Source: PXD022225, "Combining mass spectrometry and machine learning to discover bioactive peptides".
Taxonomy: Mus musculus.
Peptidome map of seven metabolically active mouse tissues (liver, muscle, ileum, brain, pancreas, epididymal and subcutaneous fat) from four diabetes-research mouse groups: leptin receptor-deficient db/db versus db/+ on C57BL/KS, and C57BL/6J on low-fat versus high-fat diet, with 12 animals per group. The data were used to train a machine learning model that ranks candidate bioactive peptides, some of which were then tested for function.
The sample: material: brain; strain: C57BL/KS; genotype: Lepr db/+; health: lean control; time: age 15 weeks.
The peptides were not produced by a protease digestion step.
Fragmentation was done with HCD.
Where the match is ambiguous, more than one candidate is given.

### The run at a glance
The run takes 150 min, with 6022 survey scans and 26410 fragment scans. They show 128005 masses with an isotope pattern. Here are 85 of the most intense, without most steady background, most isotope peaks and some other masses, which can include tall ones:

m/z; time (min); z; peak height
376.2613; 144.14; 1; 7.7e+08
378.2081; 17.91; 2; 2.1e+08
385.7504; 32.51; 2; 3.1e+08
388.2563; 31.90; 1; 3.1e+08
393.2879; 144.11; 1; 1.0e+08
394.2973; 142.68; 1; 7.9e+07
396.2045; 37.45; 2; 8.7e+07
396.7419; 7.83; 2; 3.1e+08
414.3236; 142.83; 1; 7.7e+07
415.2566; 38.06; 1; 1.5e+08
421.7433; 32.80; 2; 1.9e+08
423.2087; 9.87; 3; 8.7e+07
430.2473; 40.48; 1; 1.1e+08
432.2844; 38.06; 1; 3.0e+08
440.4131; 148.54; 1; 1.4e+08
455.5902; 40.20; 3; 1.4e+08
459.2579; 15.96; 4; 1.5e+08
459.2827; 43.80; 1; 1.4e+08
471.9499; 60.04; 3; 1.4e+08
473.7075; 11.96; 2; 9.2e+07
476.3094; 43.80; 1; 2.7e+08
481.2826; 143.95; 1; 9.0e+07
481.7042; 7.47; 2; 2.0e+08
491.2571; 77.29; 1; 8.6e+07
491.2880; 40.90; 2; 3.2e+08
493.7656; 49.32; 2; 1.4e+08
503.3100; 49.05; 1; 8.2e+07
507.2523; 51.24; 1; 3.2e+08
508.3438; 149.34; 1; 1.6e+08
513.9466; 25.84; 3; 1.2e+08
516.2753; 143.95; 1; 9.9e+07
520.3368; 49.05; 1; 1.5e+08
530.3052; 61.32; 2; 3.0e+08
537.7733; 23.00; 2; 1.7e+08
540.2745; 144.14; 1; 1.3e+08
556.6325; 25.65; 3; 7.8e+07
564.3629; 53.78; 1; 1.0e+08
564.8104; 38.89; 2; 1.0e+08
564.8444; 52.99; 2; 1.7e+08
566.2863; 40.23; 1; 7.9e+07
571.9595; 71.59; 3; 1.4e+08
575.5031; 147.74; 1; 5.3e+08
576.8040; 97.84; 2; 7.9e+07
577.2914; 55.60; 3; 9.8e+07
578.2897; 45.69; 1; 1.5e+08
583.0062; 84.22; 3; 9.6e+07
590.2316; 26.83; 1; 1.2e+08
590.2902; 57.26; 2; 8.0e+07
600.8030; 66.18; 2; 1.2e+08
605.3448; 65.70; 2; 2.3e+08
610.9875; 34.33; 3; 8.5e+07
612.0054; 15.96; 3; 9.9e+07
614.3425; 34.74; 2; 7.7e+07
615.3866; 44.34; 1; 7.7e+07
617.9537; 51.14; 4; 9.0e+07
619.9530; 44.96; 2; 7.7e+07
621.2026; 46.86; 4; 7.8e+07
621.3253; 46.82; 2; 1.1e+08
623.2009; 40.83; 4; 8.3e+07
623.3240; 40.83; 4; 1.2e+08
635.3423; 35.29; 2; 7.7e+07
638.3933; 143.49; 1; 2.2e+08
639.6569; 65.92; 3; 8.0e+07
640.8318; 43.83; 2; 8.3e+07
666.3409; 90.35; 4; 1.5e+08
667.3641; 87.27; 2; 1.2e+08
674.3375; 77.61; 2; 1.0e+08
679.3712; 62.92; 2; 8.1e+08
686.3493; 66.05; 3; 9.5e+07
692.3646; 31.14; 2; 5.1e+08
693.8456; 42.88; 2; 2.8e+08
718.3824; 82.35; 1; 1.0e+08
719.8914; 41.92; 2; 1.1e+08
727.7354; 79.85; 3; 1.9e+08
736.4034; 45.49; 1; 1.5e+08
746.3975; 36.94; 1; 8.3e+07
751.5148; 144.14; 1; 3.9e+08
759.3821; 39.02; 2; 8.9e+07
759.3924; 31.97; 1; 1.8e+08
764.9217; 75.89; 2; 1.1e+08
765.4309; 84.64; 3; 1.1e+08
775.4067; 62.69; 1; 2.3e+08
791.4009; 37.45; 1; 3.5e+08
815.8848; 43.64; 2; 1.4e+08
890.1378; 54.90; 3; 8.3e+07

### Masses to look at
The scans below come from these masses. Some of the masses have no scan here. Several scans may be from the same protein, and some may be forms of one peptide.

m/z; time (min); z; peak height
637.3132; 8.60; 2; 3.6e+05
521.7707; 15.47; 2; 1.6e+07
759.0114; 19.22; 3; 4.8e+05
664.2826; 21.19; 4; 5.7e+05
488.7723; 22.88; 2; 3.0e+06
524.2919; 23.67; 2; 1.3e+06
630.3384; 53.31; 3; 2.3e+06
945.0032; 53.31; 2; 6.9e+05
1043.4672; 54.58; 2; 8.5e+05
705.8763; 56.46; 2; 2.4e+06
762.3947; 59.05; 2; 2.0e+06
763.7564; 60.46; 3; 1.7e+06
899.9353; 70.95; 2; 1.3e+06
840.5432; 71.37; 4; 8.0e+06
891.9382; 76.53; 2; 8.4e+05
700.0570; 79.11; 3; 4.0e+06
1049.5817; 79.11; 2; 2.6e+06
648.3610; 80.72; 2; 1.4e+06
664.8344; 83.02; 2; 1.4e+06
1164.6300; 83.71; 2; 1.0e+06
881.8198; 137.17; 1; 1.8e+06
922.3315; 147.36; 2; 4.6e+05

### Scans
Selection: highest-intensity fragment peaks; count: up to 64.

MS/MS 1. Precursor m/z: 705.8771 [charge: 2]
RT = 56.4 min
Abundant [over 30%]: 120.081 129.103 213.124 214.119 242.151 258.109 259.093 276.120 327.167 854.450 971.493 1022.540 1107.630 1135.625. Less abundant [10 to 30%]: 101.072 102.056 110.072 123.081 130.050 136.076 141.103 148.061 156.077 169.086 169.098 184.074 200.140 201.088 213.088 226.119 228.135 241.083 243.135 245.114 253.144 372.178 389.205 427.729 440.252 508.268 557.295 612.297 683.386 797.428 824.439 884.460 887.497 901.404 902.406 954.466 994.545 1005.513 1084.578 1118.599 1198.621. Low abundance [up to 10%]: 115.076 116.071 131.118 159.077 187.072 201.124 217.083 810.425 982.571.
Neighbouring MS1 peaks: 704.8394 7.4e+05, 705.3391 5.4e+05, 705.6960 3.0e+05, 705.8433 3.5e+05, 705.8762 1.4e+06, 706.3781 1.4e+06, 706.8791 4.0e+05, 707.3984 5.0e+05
First choice: [+42.0106]-AVNLSRNGPALQE 0.99
Assigned peaks:
101.072,immonium Q
102.056,immonium E
130.050,y1-18
141.103,int. PA-28
148.061,y1
169.098,int. PA
200.140,int. NL-28
201.124,int. LS
213.124,b2
214.119,int. VN
226.119,int. GPA
228.135,int. NL
242.151,int. LQ
258.109,y2-18
259.093,y2-17
276.120,y2
327.167,b3
372.178,y3-17
389.205,y3
427.729,b8(2+)
440.252,b4
557.295,y5
683.386,b6
797.428,b7
854.450,b8
884.460,y8
954.466,y9-17
971.493,y9
994.545,a10
1005.513,b10-17
1022.540,b10
1084.578,y10
1107.630,a11
1118.599,b11-17
1135.625,b11
1198.621,y11

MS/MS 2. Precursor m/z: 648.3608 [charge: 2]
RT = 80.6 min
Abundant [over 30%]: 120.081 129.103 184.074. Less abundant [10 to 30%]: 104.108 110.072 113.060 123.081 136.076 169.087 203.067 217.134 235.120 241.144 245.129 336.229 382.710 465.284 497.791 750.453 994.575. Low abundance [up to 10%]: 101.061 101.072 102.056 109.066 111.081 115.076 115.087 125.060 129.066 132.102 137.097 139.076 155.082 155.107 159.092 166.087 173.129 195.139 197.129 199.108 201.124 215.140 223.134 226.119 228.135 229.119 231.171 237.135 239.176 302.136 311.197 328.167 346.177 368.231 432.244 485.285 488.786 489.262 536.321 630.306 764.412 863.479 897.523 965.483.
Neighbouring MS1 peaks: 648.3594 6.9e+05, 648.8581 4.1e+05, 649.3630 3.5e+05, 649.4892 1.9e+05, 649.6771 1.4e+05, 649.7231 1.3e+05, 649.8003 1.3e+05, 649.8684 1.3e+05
First choice: SDVPFTLAPHVL 0.99
Assigned peaks:
110.072,immonium H
120.081,immonium F
132.102,y1
203.067,b2
231.171,y2
302.136,b3
328.167,int. PFT-18
346.177,int. PFT
368.231,y3
465.284,y4
488.786,y9-18(2+)
497.791,y9(2+)
536.321,y5
750.453,y7
897.523,y8
994.575,y9

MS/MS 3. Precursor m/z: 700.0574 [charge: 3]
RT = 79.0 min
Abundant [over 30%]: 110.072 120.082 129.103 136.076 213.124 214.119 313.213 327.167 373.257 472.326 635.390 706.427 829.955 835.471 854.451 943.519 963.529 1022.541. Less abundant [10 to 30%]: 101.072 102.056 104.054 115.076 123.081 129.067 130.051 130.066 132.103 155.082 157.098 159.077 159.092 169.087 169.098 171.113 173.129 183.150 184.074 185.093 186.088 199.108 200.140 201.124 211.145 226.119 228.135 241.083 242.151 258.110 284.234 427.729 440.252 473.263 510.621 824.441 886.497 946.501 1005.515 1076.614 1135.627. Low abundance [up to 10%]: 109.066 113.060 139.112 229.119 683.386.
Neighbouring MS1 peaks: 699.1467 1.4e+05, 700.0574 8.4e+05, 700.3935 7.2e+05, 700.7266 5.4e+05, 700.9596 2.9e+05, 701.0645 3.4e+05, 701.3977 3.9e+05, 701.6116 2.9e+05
Compared with scan 1, the neutral mass is about 687.41 Da heavier. Recurring here: scan 1's b2, b3, b4, b6, b8, b8(2+), b10 and b11. Moved by the same mass: that scan's y1 to 835.471 (y7 here), y2 to 963.529 (y8 here), y3 to 1076.614 (y9 here).
First choice: [+42.0106]-AVNLSRNGPALQEAYVRVV 0.99
Assigned peaks:
101.072,immonium Q
102.056,immonium E
136.076,immonium Y
155.082,int. GP
169.098,int. PA
173.129,int. LS-28
200.140,int. NL-28
201.124,int. LS
213.124,b2
214.119,int. VN
226.119,int. GPA
228.135,int. NL
242.151,int. LQ
258.110,int. QE
327.167,b3
373.257,y3
427.729,b8(2+)
440.252,b4
472.326,y4
473.263,y8-18(2+)
635.390,y5
683.386,b6
706.427,y6
829.955,y15(2+)
835.471,y7
854.451,b8
886.497,y16(2+)
943.519,y17(2+)
946.501,y8-17
963.529,y8
1005.515,b10-17
1022.541,b10
1076.614,y9
1135.627,b11

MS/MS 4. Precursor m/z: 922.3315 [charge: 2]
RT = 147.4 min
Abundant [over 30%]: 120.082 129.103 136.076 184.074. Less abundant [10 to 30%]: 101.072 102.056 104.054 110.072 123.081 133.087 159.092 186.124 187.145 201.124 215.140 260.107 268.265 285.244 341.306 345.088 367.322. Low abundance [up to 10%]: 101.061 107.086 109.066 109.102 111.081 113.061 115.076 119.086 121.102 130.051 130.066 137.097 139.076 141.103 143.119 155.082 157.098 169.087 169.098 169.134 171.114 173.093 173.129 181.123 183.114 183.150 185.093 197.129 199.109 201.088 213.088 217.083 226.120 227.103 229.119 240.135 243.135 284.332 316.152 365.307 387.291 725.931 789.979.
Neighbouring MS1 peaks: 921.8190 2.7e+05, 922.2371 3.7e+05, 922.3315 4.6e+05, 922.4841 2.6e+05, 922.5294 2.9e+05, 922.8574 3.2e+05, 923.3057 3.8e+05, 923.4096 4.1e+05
First choice: no peptide assigned

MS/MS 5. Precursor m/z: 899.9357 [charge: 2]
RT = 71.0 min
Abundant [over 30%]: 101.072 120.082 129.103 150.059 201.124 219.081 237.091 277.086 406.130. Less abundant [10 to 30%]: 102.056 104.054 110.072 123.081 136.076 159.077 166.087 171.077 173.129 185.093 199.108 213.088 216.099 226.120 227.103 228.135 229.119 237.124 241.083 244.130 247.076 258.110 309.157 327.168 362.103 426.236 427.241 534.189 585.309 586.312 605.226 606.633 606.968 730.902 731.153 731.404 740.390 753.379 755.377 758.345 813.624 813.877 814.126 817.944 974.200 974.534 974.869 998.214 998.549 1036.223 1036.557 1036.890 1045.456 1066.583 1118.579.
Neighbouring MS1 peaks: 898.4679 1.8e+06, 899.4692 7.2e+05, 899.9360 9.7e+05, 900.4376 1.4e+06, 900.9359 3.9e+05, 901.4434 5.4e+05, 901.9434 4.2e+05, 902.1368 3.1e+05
First choice: M[+15.9949]EEQAQSLIDKTTAAF 0.99
Assigned peaks:
101.072,immonium Q
102.056,immonium E
104.054,immonium M
120.082,immonium F
166.087,y1
213.088,b2-64
226.120,int. TAA-18
237.124,y2
244.130,int. TAA
277.086,b2
406.130,b3
534.189,b4
605.226,b5
753.379,y7
1066.583,y10

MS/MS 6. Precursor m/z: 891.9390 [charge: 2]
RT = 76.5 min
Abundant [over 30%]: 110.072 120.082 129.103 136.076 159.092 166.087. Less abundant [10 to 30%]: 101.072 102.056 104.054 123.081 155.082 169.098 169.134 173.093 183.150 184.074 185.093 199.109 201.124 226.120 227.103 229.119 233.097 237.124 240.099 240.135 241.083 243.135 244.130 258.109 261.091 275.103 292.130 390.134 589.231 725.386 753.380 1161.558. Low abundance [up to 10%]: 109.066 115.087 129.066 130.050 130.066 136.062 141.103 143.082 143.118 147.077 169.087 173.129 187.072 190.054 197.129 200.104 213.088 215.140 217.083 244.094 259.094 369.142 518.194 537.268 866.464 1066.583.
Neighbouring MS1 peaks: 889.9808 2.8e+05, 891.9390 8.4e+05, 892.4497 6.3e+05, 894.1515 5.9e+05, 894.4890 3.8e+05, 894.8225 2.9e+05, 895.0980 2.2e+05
Against scan 5, this peptide measures about 15.99 Da lighter. Shared peaks include that scan's y1, y2, y7 and y10. Moved by the same mass: scan 5's b2 to 261.091, b3 to 390.134, b4 to 518.194, b5 to 589.231.
First choice: MEEQAQSLIDKTTAAF 0.99
Assigned peaks:
101.072,immonium Q
102.056,immonium E
104.054,immonium M
120.082,immonium F
166.087,y1
226.120,int. TAA-18
233.097,a2
237.124,y2
244.130,int. TAA
261.091,b2
390.134,b3
518.194,b4
589.231,b5
753.380,y7
866.464,y8
1066.583,y10

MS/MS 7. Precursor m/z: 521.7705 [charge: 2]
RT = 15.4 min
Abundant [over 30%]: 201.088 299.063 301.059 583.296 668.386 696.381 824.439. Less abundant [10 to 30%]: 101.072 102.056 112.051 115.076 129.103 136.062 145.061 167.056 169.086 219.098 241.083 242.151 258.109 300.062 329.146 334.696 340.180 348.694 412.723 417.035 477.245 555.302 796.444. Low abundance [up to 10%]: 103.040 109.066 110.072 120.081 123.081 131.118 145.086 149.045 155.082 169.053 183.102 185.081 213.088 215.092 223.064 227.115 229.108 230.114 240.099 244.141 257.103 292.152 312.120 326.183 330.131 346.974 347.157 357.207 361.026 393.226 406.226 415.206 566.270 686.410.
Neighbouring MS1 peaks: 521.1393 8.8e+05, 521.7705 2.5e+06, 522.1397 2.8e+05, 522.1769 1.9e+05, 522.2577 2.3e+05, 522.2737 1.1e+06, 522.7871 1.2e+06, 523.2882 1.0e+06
First choice: SRNGPALQEA 0.99
Assigned peaks:
101.072,immonium Q
102.056,immonium E
155.082,int. GP
201.088,y2-18
219.098,y2
227.115,b2-17
230.114,int. QE-28
240.099,int. QE-18
242.151,int. LQ
244.141,b2
258.109,int. QE
292.152,b6(2+)
329.146,y3-18
330.131,y3-17
340.180,b7-17(2+)
347.157,y3
348.694,b7(2+)
412.723,b8(2+)
415.206,b4
477.245,b9(2+)
555.302,a6
566.270,b6-17
583.296,b6
668.386,a7
696.381,b7
796.444,a8
824.439,b8

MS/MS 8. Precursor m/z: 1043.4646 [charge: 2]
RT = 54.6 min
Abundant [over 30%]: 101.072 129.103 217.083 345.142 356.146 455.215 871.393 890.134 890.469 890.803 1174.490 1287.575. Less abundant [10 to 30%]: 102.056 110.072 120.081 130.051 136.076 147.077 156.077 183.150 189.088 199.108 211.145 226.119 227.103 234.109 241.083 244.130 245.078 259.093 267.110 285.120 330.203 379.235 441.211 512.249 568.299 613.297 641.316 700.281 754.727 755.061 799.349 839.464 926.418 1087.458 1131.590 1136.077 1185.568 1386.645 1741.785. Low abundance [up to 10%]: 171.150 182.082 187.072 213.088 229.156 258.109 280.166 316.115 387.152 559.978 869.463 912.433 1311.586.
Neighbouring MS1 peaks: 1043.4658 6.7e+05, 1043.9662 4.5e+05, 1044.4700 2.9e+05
First choice: SEQPEEVLSSEEETAGVEH 0.99
Assigned peaks:
101.072,immonium Q
102.056,immonium E
110.072,immonium H
156.077,y1
189.088,a2
217.083,b2
267.110,y2-18
285.120,y2
345.142,b3
356.146,int. PEE
441.211,y4
455.215,int. PEEV
512.249,y5
568.299,int. PEEVL
613.297,y6
700.281,b6
799.349,b7
912.433,b8
926.418,y17-18(2+)
1087.458,y10
1174.490,y11
1287.575,y12
1386.645,y13
1741.785,y16

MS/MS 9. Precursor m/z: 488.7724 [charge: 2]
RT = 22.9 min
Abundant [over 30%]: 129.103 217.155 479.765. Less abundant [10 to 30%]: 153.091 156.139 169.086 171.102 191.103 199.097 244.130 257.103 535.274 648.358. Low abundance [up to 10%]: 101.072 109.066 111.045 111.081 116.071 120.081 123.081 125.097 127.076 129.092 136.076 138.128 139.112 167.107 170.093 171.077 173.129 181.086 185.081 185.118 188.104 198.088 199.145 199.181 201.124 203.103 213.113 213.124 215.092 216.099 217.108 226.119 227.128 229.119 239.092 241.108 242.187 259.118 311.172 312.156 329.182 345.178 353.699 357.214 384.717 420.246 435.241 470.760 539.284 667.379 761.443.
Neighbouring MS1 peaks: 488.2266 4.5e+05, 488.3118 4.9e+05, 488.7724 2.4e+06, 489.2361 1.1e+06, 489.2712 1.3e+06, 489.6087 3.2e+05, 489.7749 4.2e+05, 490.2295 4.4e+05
First choice: QSLIDKTTA 0.99
Assigned peaks:
101.072,a1
188.104,a2
191.103,y2
198.088,b2-18
216.099,b2
311.172,b3-18
312.156,b3-17
329.182,b3
345.178,int. DKT
357.214,int. IDK
384.717,b7-18(2+)
420.246,y4
435.241,b8-18(2+)
479.765,precursor-18(2+)
535.274,y5
539.284,b5-18
648.358,y6
667.379,b6-18
761.443,y7

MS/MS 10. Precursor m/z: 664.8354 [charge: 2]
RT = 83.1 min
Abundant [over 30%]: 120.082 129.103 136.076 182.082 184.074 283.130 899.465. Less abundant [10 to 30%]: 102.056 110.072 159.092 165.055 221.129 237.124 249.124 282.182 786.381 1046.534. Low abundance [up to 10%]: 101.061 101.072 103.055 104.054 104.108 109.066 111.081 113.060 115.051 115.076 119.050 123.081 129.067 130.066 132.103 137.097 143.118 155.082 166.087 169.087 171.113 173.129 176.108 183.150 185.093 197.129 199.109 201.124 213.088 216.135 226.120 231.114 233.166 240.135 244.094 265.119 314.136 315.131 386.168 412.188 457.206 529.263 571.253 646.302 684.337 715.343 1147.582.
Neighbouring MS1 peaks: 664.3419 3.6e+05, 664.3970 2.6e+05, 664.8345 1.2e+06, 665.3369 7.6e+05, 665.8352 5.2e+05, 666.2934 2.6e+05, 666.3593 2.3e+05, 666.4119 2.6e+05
First choice: KSPTDWALFTY 0.99
Assigned peaks:
120.082,immonium F
136.076,immonium Y
159.092,immonium W
182.082,y1
185.093,int. SP
199.109,b2-17
216.135,b2
221.129,int. FT-28
231.114,int. FT-18
249.124,int. FT
265.119,y2-18
283.130,y2
314.136,int. PTD
412.188,y3-18
529.263,b5
571.253,int. PTDWA
684.337,int. PTDWAL
715.343,b6
786.381,b7
899.465,b8
1046.534,b9
1147.582,b10

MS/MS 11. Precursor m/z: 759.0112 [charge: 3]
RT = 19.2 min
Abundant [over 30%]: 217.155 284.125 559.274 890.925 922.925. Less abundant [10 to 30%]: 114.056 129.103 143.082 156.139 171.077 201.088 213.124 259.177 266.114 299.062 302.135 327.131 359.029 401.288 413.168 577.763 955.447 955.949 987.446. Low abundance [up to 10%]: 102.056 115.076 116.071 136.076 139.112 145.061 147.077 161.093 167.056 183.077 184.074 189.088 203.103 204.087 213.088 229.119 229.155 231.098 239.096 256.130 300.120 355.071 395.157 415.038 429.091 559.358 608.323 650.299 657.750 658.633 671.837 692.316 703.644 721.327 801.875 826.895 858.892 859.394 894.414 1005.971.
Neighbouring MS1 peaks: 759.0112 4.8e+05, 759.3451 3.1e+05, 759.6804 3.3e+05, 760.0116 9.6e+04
First choice: no reliable match

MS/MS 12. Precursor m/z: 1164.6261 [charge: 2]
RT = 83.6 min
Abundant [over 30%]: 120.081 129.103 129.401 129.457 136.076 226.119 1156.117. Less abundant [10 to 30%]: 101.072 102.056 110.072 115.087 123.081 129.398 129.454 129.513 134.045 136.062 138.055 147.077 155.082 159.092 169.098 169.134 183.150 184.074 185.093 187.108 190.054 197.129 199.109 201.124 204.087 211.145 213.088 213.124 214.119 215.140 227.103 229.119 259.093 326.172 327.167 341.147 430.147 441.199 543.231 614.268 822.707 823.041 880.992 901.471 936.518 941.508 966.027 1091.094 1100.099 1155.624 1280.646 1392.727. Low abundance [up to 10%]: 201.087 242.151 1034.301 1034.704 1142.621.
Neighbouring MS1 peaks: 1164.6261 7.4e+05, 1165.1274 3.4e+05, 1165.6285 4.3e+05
Compared with scan 3, the neutral mass is about 230.09 Da heavier. The peaks in common include that scan's b2 and b3. Shifted by that mass: that scan's y6 to 936.518 (y8 here).
First choice: [+42.0106]-AVNLSRNGPALQEAYVRVVTE 0.90
Assigned peaks:
101.072,immonium Q
102.056,immonium E
136.076,immonium Y
213.124,b2
327.167,b3
936.518,y8
941.508,b17(2+)
1091.094,b20(2+)
1155.624,precursor-18(2+)
1156.117,precursor-17(2+)
1392.727,b13

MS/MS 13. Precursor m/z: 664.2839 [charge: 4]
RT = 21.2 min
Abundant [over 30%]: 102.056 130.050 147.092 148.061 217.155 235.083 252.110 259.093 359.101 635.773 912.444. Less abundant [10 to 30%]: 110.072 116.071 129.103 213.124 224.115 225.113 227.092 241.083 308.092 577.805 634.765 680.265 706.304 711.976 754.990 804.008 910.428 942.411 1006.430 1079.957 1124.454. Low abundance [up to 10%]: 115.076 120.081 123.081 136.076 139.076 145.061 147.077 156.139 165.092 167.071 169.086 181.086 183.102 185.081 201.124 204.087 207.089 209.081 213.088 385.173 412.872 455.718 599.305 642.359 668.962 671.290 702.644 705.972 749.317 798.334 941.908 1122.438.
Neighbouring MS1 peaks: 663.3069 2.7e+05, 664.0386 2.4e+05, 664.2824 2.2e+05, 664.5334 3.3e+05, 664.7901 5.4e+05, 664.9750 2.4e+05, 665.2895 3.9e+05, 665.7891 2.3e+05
First choice: none found

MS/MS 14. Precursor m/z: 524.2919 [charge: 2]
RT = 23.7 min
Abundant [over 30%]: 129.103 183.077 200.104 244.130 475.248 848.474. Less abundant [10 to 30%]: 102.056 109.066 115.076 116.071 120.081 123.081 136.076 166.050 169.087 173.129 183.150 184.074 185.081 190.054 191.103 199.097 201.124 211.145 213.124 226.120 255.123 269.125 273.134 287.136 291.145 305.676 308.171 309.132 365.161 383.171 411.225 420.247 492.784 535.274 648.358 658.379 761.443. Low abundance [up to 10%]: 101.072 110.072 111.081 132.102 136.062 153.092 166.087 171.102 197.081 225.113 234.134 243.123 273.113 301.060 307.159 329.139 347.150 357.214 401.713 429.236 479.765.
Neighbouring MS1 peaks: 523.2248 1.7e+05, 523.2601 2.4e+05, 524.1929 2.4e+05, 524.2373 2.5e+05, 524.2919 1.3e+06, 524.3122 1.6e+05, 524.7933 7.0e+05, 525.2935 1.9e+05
Against scan 9, this peptide measures about 71.04 Da heavier. Recurring here: scan 9's y2, y4, y5, y6 and y7. Moved by the same mass: scan 9's b2 to 287.136 (b3 here).
First choice: AQSLIDKTTA 0.99
Assigned peaks:
101.072,immonium Q
183.077,b2-17
191.103,y2
200.104,b2
269.125,b3-18
287.136,b3
357.214,int. IDK
420.247,y4
429.236,int. SLID
479.765,b9(2+)
535.274,y5
648.358,y6
761.443,y7
848.474,y8

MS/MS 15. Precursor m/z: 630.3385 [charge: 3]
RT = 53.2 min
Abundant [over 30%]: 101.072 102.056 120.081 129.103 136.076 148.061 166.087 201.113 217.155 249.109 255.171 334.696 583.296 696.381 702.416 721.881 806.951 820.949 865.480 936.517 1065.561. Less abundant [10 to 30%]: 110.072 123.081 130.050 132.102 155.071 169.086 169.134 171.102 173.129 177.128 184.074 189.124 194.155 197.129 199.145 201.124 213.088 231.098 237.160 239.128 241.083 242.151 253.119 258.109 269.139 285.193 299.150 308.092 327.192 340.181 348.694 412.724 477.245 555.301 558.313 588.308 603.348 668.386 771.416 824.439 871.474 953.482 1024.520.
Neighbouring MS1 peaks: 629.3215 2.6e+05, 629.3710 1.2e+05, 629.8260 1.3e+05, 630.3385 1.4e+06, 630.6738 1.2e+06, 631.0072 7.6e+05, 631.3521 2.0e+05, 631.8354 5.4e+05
Against scan 7, this peptide measures about 846.47 Da heavier. Recurring here: scan 7's b6, b7, b7(2+), b8, b8(2+) and b9(2+). Shifted by that mass: scan 7's y2 to 1065.561 (y9 here).
First choice: SRNGPALQEAYVRVVTE 0.99
Assigned peaks:
101.072,immonium Q
102.056,immonium E
130.050,y1-18
136.076,immonium Y
148.061,y1
173.129,int. VT-28
199.145,int. VV
201.124,int. VT
231.098,y2-18
242.151,int. LQ
249.109,y2
258.109,int. QE
340.181,b7-17(2+)
348.694,b7(2+)
412.724,b8(2+)
477.245,b9(2+)
555.301,a6
583.296,b6
588.308,y10-18(2+)
603.348,y5
668.386,a7
696.381,b7
702.416,y6
721.881,b13(2+)
771.416,b14(2+)
820.949,b15(2+)
824.439,b8
865.480,y7
871.474,b16(2+)
936.517,y8
953.482,b9
1024.520,b10
1065.561,y9

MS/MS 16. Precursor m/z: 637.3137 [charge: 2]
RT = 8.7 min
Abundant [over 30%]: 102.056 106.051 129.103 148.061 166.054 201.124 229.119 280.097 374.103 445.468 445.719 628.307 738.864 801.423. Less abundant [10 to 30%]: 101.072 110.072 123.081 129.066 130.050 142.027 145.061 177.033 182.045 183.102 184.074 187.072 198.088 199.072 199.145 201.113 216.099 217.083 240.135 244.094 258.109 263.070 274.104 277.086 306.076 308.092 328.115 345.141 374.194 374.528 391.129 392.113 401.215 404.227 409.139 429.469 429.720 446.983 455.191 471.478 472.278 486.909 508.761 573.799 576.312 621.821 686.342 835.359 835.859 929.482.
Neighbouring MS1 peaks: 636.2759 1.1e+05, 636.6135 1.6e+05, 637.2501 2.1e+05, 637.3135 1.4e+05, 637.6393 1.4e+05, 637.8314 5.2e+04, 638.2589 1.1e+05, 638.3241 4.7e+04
First choice: QSEQPQTAAARS 0.98
Assigned peaks:
101.072,a1
102.056,immonium E
106.051,y1
198.088,b2-18
199.072,b2-17
216.099,b2
328.115,b3-17
345.141,b3
401.215,y8(2+)
404.227,y4
455.191,b4-18
576.312,y6
628.307,precursor-18(2+)
801.423,y8
929.482,y9

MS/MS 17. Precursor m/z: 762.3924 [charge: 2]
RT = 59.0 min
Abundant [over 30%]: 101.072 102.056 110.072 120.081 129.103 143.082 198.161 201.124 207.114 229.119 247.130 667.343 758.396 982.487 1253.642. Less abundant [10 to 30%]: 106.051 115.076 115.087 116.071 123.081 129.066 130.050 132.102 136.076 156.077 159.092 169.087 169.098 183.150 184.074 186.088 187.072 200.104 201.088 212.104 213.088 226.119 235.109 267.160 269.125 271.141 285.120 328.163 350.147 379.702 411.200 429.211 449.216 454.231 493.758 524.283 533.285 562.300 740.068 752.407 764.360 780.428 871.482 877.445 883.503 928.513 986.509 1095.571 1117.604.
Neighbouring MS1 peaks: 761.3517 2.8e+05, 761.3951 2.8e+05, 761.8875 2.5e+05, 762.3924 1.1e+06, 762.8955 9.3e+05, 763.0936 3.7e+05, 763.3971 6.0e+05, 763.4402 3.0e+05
First choice: AAQGTISDLPDHVLS 0.99
Assigned peaks:
101.072,immonium Q
106.051,y1
110.072,immonium H
115.087,a2
143.082,b2
201.124,y2-18
271.141,b3
328.163,b4
350.147,int. PDH
411.200,b5-18
429.211,b5
449.216,int. PDHV
524.283,b6-18
562.300,int. PDHVL
667.343,y6
780.428,y7
877.445,y8-18
982.487,y9
1095.571,y10
1253.642,y12

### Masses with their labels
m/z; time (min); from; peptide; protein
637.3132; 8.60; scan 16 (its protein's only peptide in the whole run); QSEQPQTAAARS; Atp6v1h (rests on one peptide)
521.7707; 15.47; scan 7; SRNGPALQEA; Dbnl
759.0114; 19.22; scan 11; not assigned; -
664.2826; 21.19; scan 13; not assigned; -
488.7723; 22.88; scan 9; QSLIDKTTA; Snrpc
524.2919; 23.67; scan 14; AQSLIDKTTA; Snrpc
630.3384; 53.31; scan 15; SRNGPALQEAYVRVVTE; Dbnl
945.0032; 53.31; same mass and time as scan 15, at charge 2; SRNGPALQEAYVRVVTE; Dbnl
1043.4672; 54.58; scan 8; SEQPEEVLSSEEETAGVEH; Ptprn2
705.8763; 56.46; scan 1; [+42.0106]-AVNLSRNGPALQE; Dbnl
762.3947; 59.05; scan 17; AAQGTISDLPDHVLS; Umad1
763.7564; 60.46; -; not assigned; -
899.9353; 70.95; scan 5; M[+15.9949]EEQAQSLIDKTTAAF; Snrpc
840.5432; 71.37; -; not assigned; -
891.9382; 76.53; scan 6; MEEQAQSLIDKTTAAF; Snrpc
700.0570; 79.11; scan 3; [+42.0106]-AVNLSRNGPALQEAYVRVV; Dbnl
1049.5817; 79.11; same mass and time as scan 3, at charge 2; [+42.0106]-AVNLSRNGPALQEAYVRVV; Dbnl
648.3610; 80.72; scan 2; SDVPFTLAPHVL; Umad1
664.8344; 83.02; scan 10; KSPTDWALFTY; Dbnl
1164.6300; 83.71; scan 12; [+42.0106]-AVNLSRNGPALQEAYVRVVTE; Dbnl
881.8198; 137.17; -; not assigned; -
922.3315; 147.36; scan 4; not assigned; -

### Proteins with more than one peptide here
- Scans 1, 3, 7, 10, 12 and 15: 6 peptides of Drebrin-like protein (Dbnl, Q62418). These scans cover residues 2-33 of its 436 residues.
- Scans 2 and 17: 2 peptides of UMAP1-MVP12 associated (UMA) domain containing 1 (Umad1, E0CX23). These scans cover residues 109-135 of its 159 residues.
- Scans 5, 6, 9 and 14: 3 peptides of U1 small nuclear ribonucleoprotein C (Snrpc, Q62241). These scans cover residues 42-57 of its 159 residues.